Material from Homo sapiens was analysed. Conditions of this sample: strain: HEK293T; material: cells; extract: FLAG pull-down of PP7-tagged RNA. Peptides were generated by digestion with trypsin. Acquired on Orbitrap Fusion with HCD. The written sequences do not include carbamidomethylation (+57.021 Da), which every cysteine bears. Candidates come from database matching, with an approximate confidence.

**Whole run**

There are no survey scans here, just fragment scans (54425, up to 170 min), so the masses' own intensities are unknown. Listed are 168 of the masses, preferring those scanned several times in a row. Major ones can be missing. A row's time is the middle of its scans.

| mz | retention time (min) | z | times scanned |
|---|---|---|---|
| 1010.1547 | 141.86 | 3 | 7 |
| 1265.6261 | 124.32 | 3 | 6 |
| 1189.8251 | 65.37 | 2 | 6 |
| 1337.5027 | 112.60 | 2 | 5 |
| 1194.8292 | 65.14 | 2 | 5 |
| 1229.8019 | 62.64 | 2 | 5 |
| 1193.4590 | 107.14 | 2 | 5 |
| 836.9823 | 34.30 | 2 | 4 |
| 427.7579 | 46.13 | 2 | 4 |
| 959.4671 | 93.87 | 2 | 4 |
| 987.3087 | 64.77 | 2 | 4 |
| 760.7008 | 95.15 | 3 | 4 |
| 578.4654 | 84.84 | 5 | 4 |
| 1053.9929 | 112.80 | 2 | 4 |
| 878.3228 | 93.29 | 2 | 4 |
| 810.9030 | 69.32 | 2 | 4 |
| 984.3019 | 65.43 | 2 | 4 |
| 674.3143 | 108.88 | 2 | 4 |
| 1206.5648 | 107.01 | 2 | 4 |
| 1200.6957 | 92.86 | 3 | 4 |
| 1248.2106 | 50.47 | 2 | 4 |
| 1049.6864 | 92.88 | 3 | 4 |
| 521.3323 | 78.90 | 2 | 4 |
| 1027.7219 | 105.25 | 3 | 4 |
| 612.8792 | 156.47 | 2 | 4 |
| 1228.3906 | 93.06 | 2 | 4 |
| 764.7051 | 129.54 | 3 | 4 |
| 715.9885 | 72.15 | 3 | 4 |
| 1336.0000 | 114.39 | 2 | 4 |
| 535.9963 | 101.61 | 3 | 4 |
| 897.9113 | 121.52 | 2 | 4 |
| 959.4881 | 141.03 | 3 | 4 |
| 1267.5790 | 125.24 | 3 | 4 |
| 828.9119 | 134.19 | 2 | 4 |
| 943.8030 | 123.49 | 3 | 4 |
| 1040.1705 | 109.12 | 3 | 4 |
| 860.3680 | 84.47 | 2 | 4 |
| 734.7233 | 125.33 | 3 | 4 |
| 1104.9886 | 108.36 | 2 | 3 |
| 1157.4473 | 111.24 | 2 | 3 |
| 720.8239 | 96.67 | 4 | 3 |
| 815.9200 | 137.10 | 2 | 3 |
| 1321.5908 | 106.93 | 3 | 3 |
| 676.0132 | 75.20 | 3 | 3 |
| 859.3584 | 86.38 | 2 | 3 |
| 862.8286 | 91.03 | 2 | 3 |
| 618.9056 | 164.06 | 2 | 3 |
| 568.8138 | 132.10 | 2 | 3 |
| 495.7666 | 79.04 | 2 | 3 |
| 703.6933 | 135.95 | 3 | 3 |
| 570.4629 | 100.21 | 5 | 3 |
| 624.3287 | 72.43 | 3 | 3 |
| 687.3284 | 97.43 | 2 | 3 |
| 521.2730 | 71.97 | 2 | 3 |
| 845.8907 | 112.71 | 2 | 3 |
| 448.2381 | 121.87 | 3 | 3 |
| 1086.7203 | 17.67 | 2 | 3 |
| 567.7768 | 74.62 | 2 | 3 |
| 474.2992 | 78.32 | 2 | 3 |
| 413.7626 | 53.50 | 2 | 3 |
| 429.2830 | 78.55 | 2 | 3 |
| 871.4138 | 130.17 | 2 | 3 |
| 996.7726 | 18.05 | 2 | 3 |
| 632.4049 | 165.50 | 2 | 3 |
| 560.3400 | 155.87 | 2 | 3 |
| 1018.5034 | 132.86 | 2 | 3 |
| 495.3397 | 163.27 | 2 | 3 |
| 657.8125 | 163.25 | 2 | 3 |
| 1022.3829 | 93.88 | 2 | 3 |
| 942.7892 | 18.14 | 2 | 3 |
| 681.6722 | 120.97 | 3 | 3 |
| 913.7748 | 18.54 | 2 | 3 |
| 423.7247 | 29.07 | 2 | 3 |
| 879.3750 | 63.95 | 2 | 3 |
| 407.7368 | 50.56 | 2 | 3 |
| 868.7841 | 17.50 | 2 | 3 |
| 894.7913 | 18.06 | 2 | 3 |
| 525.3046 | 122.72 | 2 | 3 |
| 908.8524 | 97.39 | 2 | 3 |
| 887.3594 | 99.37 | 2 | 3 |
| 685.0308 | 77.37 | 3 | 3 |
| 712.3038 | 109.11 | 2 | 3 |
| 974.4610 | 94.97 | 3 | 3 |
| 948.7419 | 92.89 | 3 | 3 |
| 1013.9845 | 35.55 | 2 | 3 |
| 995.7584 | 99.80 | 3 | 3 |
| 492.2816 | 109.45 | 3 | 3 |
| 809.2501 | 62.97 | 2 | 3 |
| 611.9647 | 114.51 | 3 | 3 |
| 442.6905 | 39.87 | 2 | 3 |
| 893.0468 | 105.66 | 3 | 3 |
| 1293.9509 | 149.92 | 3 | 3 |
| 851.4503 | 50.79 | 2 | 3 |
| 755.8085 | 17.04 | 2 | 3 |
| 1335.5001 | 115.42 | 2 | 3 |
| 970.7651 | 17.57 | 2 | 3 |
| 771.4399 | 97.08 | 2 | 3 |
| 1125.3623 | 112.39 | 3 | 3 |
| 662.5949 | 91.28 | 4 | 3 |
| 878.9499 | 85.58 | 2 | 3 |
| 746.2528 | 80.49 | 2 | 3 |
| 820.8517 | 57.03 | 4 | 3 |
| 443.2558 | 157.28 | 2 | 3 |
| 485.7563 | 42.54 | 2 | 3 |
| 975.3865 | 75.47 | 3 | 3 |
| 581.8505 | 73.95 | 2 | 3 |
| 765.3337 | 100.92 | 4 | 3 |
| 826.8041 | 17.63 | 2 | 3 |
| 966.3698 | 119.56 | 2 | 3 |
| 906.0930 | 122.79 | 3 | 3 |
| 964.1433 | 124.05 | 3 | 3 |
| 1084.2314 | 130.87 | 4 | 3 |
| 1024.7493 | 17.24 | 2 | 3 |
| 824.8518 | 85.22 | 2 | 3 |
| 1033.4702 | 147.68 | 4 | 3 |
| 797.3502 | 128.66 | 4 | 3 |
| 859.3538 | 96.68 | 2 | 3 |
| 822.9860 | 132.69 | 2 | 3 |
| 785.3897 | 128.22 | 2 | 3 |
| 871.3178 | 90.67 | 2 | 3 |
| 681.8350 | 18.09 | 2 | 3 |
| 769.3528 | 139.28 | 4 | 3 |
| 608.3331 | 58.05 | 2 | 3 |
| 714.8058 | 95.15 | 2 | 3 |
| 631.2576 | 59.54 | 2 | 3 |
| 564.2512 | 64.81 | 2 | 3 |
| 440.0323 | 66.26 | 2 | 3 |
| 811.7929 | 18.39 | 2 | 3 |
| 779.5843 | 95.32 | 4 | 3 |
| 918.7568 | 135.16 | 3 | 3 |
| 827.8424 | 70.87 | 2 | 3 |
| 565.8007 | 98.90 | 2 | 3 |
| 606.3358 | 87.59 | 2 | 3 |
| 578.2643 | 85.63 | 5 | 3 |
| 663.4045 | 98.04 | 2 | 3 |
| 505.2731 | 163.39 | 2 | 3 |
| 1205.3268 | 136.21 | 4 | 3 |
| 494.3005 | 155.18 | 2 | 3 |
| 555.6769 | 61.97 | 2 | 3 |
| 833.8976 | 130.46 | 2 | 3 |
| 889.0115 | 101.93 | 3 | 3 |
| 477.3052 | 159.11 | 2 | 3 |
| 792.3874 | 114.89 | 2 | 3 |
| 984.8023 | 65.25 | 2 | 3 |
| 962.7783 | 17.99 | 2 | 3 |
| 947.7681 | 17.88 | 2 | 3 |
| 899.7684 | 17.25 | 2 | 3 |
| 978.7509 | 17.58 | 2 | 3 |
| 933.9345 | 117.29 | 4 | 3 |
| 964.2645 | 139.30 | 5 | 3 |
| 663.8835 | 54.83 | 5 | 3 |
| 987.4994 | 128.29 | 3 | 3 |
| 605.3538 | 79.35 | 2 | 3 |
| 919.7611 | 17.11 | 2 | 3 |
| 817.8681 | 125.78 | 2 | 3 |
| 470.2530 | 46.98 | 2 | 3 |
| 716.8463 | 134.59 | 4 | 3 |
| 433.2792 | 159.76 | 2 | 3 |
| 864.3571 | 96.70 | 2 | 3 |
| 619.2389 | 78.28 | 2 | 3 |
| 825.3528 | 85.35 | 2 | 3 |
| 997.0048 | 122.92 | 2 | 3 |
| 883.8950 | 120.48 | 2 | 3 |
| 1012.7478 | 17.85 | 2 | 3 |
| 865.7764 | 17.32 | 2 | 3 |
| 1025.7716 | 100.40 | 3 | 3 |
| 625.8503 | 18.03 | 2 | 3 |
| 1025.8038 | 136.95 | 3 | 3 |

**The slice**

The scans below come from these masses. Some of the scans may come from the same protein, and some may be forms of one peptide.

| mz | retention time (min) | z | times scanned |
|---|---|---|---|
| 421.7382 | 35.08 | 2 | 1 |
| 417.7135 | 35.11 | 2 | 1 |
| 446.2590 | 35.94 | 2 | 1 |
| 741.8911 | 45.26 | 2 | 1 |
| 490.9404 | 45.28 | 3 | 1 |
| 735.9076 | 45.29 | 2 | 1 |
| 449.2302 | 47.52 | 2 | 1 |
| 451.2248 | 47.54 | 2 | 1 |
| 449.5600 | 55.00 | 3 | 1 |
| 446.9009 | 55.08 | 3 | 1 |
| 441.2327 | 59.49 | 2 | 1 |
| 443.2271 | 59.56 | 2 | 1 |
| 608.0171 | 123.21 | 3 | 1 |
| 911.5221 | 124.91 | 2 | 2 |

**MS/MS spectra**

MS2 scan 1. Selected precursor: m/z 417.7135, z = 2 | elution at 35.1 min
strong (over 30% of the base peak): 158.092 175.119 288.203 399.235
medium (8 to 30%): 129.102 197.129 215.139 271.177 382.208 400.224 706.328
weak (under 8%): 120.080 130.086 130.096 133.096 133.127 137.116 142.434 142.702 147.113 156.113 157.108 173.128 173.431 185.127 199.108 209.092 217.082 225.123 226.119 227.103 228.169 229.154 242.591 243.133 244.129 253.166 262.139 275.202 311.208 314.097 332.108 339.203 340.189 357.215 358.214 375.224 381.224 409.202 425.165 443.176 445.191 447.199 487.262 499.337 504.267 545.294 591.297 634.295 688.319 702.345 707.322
What each peak is:
  147.113 y1
  262.139 y2
  375.224 y3
  504.267 y4
  591.297 y5
  706.328 y6
  244.129 b2
  688.319 b6
  129.102 y1-H2O
  130.086 y1-NH3
  357.215 y3-H2O
  226.119 b2-H2O
  227.103 b2-NH3
  443.176 b4-NH3
  409.202 parent-NH3^2+
ID: KDSELDK
Estimated probability: 90%

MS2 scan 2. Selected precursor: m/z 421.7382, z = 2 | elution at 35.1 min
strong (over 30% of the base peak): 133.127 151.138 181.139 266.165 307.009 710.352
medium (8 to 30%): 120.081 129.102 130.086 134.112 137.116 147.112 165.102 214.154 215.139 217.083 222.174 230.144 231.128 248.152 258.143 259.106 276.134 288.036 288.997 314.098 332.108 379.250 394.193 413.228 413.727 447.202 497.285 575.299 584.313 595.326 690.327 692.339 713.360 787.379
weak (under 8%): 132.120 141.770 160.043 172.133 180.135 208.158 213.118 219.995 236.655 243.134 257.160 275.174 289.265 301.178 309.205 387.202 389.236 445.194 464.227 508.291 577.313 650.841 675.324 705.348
What each peak is:
  151.138 y1
  266.165 y2
  379.250 y3
  508.291 y4
  595.326 y5
  710.352 y6
  248.152 b2
  464.227 b4
  577.313 b5
  692.339 b6
  133.127 y1-H2O
  134.112 y1-NH3
  230.144 b2-H2O
  231.128 b2-NH3
  447.202 b4-NH3
  413.228 parent-NH3^2+
  314.098 DSE-H2O internal
  332.108 DSE internal
  445.194 DSEL internal
  413.727 parent-NH3^2+ 13C
ID: K[Label:2H(4)]DSELDK[Label:2H(4)]
Estimated probability: 99%

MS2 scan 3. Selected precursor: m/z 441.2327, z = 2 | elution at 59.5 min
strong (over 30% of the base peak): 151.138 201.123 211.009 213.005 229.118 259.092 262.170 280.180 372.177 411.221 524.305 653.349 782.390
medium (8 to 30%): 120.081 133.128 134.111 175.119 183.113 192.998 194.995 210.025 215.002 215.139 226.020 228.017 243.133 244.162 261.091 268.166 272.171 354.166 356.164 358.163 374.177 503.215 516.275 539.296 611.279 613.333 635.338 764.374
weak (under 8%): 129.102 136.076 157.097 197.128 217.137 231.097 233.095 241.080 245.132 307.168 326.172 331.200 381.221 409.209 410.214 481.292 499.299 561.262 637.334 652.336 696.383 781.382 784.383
What each peak is:
  151.138 y1
  280.180 y2
  411.221 y3
  524.305 y4
  653.349 y5
  782.390 y6
  229.118 b2
  358.163 b3
  133.128 y1-H2O
  134.111 y1-NH3
  262.170 y2-H2O
  635.338 y5-H2O
  764.374 y6-H2O
  201.123 a2
  215.139 EI-CO internal
  217.137 IM-CO internal
  231.097 EE-CO internal
  233.095 ME-CO internal
  241.080 EE-H2O internal
  243.133 EI internal
  245.132 IM internal
  259.092 EE internal
  261.091 ME internal
  354.166 EEI-H2O internal
  356.164 EIM-H2O internal
  372.177 EEI internal
  374.177 EIM internal
  503.215 EEIM internal
ID: VEEIMEK[Label:2H(4)]
Estimated probability: 99%

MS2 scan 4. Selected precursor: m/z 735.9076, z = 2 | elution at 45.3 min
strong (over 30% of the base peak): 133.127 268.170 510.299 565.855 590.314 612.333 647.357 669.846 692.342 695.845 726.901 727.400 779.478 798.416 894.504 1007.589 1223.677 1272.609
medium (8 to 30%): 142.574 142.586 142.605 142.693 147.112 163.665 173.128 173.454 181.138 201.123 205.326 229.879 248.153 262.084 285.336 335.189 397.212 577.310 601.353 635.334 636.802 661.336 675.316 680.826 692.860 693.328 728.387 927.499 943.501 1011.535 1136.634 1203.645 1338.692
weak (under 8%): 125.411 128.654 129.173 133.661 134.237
Relative to scan 2, this peptide measures about 628.34 Da heavier. The peaks in common include that scan's b2, b5 and b6. Shifted by that mass: scan 2's y1 to 779.478 (y6 here), y2 to 894.504 (y7 here), y3 to 1007.589 (y8 here), y4 to 1136.634 (y9 here), y5 to 1223.677 (y10 here).
What each peak is:
  181.138 y1
  268.170 y2
  397.212 y3
  510.299 y4
  647.357 y5
  779.478 y6
  894.504 y7
  1007.589 y8
  1136.634 y9
  1223.677 y10
  612.333 y10^2+
  1338.692 y11
  669.846 y11^2+
  248.153 b2
  335.189 b3
  577.310 b5
  692.342 b6
  1203.645 b10
  661.336 y11-NH3^2+
  675.316 b6-NH3
  943.501 b8-H2O
  726.901 parent-H2O^2+
  727.400 parent-NH3^2+
ID: K[Label:2H(4)]DSELDK[Label:2H(4)]HLESR[Label:13C(6)]
Estimated probability: 99%

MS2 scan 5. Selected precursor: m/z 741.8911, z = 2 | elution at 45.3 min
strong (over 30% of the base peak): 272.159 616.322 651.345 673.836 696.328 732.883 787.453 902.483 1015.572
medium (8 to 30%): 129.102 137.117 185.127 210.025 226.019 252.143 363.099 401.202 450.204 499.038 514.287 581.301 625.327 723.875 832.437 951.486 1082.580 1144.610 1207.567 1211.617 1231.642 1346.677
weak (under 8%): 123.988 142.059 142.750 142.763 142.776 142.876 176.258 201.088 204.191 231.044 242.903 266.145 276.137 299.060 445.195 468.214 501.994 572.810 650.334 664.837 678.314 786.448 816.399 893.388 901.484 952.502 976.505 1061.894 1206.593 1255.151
What each peak is:
  185.127 y1
  272.159 y2
  401.202 y3
  514.287 y4
  651.345 y5
  787.453 y6
  902.483 y7
  1015.572 y8
  1144.610 y9
  572.810 y9^2+
  1231.642 y10
  616.322 y10^2+
  1346.677 y11
  673.836 y11^2+
  252.143 b2
  468.214 b4
  581.301 b5
  696.328 b6
  832.437 b7
  1082.580 b9
  1211.617 b10
  664.837 y11-H2O^2+
  450.204 b4-H2O
  678.314 b6-H2O
  951.486 b8-H2O
  732.883 parent-H2O^2+
  445.195 DSEL internal
ID: K[Label:13C(6)15N(2)]DSELDK[Label:13C(6)15N(2)]HLESR[Label:13C(6)15N(4)]
Estimated probability: 99%

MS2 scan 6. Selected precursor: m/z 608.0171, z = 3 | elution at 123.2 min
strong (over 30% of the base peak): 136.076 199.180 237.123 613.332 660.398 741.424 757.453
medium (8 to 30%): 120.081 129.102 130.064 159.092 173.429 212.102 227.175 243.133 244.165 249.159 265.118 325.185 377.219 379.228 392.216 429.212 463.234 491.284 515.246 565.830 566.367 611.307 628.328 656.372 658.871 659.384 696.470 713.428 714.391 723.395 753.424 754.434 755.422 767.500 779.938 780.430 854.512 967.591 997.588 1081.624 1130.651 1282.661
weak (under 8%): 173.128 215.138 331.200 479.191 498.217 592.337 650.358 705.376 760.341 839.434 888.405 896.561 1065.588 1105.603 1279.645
What each peak is:
  660.398 y8
  757.453 y9
  379.228 y9^2+
  1081.624 y12
  227.175 b2
  628.328 b6
  741.424 b7
  1065.588 b10
  611.307 b6-NH3
  723.395 b7-H2O
  199.180 a2
  212.102 PGG internal
  325.185 NIP internal
ID: ILSAENIPNLPPGGGLAGK[Label:2H(4)]
Estimated probability: 80%

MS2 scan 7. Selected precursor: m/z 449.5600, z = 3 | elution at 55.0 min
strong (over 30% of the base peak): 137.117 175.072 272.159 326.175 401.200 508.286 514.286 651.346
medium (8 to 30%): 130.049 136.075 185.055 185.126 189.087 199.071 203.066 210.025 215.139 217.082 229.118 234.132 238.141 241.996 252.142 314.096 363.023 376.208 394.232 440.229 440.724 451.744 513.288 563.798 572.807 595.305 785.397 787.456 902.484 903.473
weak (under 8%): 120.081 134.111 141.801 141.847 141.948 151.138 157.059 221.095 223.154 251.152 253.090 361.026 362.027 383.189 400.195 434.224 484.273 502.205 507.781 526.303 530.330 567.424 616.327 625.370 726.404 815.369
Compared with scan 5, the neutral mass is about 136.11 Da lighter. Shared peaks include that scan's y2, y3, y4, y5, y6, y7, y9^2+ and y10^2+.
What each peak is:
  185.126 y1
  272.159 y2
  401.200 y3
  514.286 y4
  651.346 y5
  326.175 y5^2+
  787.456 y6
  394.232 y6^2+
  902.484 y7
  451.744 y7^2+
  508.286 y8^2+
  572.807 y9^2+
  616.327 y10^2+
  203.066 b2
  383.189 y3-H2O
  563.798 y9-H2O^2+
  185.055 b2-H2O
  314.096 b3-H2O
  815.369 b7-H2O
  175.072 a2
  189.087 SE-CO internal
  199.071 SE-H2O internal
  217.082 SE internal
  223.154 HL-CO internal
  229.118 LD internal
  251.152 HL internal
  252.142 DK[Label:13C(6)15N(2)] internal
ID: DSELDK[Label:13C(6)15N(2)]HLESR[Label:13C(6)15N(4)]
Estimated probability: 99%

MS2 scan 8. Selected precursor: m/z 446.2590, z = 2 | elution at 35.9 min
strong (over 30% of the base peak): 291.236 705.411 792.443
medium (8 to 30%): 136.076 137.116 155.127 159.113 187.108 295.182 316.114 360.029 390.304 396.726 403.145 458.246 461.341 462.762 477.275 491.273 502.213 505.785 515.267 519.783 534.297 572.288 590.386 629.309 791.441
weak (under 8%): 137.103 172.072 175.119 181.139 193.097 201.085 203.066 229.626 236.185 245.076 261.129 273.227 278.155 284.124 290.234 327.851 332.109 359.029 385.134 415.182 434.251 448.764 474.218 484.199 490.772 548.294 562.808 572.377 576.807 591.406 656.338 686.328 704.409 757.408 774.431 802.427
What each peak is:
  155.127 y1
  291.236 y2
  390.304 y3
  461.341 y4
  590.386 y5
  705.411 y6
  792.443 y7
  396.726 y7^2+
  187.108 b2
  502.213 b5
  137.116 y1-H2O
  273.227 y2-H2O
  572.377 y5-H2O
  774.431 y7-H2O
  284.124 b3-H2O
  484.199 b5-H2O
  159.113 a2
  474.218 a5
  201.085 EA internal
  203.066 SD internal
  236.185 VK[Label:13C(6)15N(2)] internal
  245.076 DE internal
  316.114 DEA internal
  332.109 SDE internal
  403.145 SDEA internal
  415.182 DEAV internal
ID: VSDEAVK[Label:13C(6)15N(2)]K[Label:13C(6)15N(2)]
Estimated probability: 99%

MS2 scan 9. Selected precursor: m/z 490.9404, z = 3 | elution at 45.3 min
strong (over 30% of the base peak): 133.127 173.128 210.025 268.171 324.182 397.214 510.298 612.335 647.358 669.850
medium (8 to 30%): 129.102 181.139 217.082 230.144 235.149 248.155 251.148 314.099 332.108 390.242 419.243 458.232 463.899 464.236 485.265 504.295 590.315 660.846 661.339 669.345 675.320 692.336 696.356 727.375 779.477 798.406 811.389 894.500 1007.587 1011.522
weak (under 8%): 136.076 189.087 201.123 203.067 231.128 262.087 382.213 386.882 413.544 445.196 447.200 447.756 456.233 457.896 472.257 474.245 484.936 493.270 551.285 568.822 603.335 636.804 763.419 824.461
Same neutral mass as scan 4, at another charge and at about the same time. Recurring here: that scan's y3, y4, y5, y6, y7, y8, y10^2+ and y11^2+.
What each peak is:
  181.139 y1
  268.171 y2
  397.214 y3
  510.298 y4
  647.358 y5
  324.182 y5^2+
  779.477 y6
  390.242 y6^2+
  894.500 y7
  447.756 y7^2+
  1007.587 y8
  504.295 y8^2+
  568.822 y9^2+
  612.335 y10^2+
  669.850 y11^2+
  248.155 b2
  692.336 b6
  824.461 b7
  251.148 y2-NH3
  493.270 y4-NH3
  603.335 y10-H2O^2+
  660.846 y11-H2O^2+
  661.339 y11-NH3^2+
  230.144 b2-H2O
  231.128 b2-NH3
  447.200 b4-NH3
  675.320 b6-NH3
  472.257 b8-H2O^2+
  484.936 parent-H2O^3+
  485.265 parent-NH3^3+
  189.087 SE-CO internal
  203.067 DS internal
  217.082 SE internal
  314.099 DSE-H2O internal
  332.108 DSE internal
  445.196 DSEL internal
ID: K[Label:2H(4)]DSELDK[Label:2H(4)]HLESR[Label:13C(6)]
Estimated probability: 99%

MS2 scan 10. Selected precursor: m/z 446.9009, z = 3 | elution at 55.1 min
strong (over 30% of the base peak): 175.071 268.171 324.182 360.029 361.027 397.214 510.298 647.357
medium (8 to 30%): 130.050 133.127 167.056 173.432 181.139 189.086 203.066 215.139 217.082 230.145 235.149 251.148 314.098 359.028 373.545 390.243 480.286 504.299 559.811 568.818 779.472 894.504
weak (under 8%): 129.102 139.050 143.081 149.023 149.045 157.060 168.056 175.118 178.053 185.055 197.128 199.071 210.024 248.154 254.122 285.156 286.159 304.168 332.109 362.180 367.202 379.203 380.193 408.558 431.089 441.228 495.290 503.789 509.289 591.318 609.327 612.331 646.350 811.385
Relative to scan 9, the neutral mass is about 132.12 Da lighter. The peaks in common include that scan's y5, y5^2+, y6, y6^2+, y7, y8^2+, y9^2+ and y10^2+.
What each peak is:
  181.139 y1
  268.171 y2
  397.214 y3
  510.298 y4
  647.357 y5
  324.182 y5^2+
  779.472 y6
  390.243 y6^2+
  894.504 y7
  504.299 y8^2+
  568.818 y9^2+
  612.331 y10^2+
  408.558 y10^3+
  203.066 b2
  332.109 b3
  251.148 y2-NH3
  379.203 y3-H2O
  495.290 y8-H2O^2+
  559.811 y9-H2O^2+
  185.055 b2-H2O
  314.098 b3-H2O
  811.385 b7-H2O
  175.071 a2
  441.228 parent-NH3^3+
  189.086 SE-CO internal
  199.071 SE-H2O internal
  217.082 SE internal
  248.154 DK[Label:2H(4)] internal
  362.180 HLE-H2O internal
  380.193 HLE internal
ID: DSELDK[Label:2H(4)]HLESR[Label:13C(6)]
Estimated probability: 99%

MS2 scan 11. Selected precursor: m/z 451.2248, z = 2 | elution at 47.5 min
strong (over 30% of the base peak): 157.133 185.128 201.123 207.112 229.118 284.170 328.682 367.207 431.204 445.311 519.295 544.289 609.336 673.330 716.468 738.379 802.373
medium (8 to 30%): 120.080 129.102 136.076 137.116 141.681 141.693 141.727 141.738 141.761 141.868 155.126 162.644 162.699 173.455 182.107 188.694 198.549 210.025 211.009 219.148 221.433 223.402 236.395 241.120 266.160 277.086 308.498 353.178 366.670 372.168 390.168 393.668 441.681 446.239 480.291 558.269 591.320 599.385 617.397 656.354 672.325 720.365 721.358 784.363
Against scan 3, the neutral mass is about 19.98 Da heavier. Recurring here: scan 3's b2. Shifted by that mass: scan 3's y3 to 431.204, y4 to 544.289, y5 to 673.330, y6 to 802.373.
What each peak is:
  155.126 y1
  284.170 y2
  431.204 y3
  544.289 y4
  673.330 y5
  802.373 y6
  229.118 b2
  137.116 y1-H2O
  266.160 y2-H2O
  367.207 y3-CH4SO
  480.291 y4-CH4SO
  609.336 y5-CH4SO
  738.379 y6-CH4SO
  784.363 y6-H2O
  201.123 a2
  390.168 EIM[Oxidation] internal
ID: VEEIM[Oxidation]EK[Label:13C(6)15N(2)]
Estimated probability: 99%

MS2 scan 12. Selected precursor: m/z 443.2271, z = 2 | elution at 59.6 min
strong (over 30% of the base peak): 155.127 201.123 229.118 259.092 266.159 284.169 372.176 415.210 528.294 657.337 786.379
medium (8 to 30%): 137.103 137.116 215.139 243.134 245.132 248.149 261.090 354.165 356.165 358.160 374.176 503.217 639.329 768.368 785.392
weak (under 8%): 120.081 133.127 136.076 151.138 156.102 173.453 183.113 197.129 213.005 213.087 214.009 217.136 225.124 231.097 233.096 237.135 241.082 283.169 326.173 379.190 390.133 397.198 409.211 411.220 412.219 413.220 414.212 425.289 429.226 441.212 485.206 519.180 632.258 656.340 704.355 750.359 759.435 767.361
Against scan 11, this peptide measures about 16.00 Da lighter. Recurring here: that scan's b2, y1 and y2. Moved by the same mass: that scan's y3 to 415.210, y4 to 528.294, y5 to 657.337, y6 to 786.379.
What each peak is:
  155.127 y1
  284.169 y2
  415.210 y3
  528.294 y4
  657.337 y5
  786.379 y6
  229.118 b2
  358.160 b3
  137.116 y1-H2O
  266.159 y2-H2O
  397.198 y3-H2O
  639.329 y5-H2O
  768.368 y6-H2O
  201.123 a2
  215.139 EI-CO internal
  217.136 IM-CO internal
  225.124 EI-H2O internal
  231.097 EE-CO internal
  233.096 ME-CO internal
  241.082 EE-H2O internal
  243.134 EI internal
  245.132 IM internal
  259.092 EE internal
  261.090 ME internal
  354.165 EEI-H2O internal
  356.165 EIM-H2O internal
  372.176 EEI internal
  374.176 EIM internal
  503.217 EEIM internal
ID: VEEIMEK[Label:13C(6)15N(2)]
Estimated probability: 99%

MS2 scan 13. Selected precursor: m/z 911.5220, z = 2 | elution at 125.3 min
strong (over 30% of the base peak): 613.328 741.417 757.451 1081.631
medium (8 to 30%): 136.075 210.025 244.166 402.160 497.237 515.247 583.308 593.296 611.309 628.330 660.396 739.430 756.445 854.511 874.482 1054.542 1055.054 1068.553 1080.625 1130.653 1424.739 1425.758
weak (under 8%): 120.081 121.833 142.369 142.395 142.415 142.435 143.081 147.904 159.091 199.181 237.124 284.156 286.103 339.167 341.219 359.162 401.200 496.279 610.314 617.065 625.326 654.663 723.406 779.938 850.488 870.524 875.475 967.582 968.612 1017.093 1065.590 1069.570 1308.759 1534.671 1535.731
What each peak is:
  660.396 y8
  757.451 y9
  870.524 y10
  1081.631 y12
  1308.759 y14
  628.330 b6
  741.417 b7
  1065.590 b10
  496.279 b5-H2O
  610.314 b6-H2O
  611.309 b6-NH3
  723.406 b7-H2O
  199.181 a2
  401.200 LSAE internal
  402.160 SAEN internal
ID: ILSAENIPNLPPGGGLAGK[Label:2H(4)]
Estimated probability: 90%

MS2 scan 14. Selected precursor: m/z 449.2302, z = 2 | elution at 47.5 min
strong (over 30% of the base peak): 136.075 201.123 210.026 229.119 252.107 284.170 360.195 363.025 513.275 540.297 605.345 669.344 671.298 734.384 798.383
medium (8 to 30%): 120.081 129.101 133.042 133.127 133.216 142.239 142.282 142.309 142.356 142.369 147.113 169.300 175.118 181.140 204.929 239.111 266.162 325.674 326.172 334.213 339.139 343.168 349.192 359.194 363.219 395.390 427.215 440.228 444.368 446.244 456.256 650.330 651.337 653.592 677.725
Compared with scan 3, the neutral mass is about 16.00 Da heavier. Recurring here: scan 3's b2. Shifted by that mass: scan 3's y3 to 427.215, y4 to 540.297, y5 to 669.344, y6 to 798.383.
What each peak is:
  427.215 y3
  540.297 y4
  669.344 y5
  798.383 y6
  229.119 b2
  133.127 y1-H2O
  363.219 y3-CH4SO
  605.345 y5-CH4SO
  651.337 y5-H2O
  326.172 y5-H2O^2+
  734.384 y6-CH4SO
  201.123 a2
  440.228 parent-H2O^2+
ID: VEEIM[Oxidation]EK[Label:2H(4)]
Estimated probability: 99%

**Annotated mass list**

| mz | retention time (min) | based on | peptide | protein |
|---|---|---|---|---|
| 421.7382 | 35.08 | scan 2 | K[Label:2H(4)]DSELDK[Label:2H(4)] | PPM1B |
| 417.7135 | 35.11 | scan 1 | KDSELDK | PPM1B |
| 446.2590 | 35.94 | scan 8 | VSDEAVK[Label:13C(6)15N(2)]K[Label:13C(6)15N(2)] | PPM1B |
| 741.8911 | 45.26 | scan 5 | K[Label:13C(6)15N(2)]DSELDK[Label:13C(6)15N(2)]HLESR[Label:13C(6)15N(4)] | PPM1B |
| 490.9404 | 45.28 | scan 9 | K[Label:2H(4)]DSELDK[Label:2H(4)]HLESR[Label:13C(6)] | PPM1B |
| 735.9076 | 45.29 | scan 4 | K[Label:2H(4)]DSELDK[Label:2H(4)]HLESR[Label:13C(6)] | PPM1B |
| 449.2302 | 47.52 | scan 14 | VEEIM[Oxidation]EK[Label:2H(4)] | PPM1B |
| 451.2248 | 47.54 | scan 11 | VEEIM[Oxidation]EK[Label:13C(6)15N(2)] | PPM1B |
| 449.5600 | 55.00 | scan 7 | DSELDK[Label:13C(6)15N(2)]HLESR[Label:13C(6)15N(4)] | PPM1B |
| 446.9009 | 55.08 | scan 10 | DSELDK[Label:2H(4)]HLESR[Label:13C(6)] | PPM1B |
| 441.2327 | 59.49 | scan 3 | VEEIMEK[Label:2H(4)] | PPM1B |
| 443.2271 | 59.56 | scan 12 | VEEIMEK[Label:13C(6)15N(2)] | PPM1B |
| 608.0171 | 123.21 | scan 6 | ILSAENIPNLPPGGGLAGK[Label:2H(4)] (uncertain) | PPM1B, if the peptide is right |
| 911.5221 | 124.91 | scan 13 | ILSAENIPNLPPGGGLAGK[Label:2H(4)] | PPM1B |

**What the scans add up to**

- Scans 1, 2, 3, 4, 5, 7, 8, 9, 10, 11, 12, 13 and 14: 6 peptides of Protein phosphatase 1B (PPM1B, O75688). These scans cover residues 301-326 and 341-359 of its 479 residues. Scan 6 may belong here too.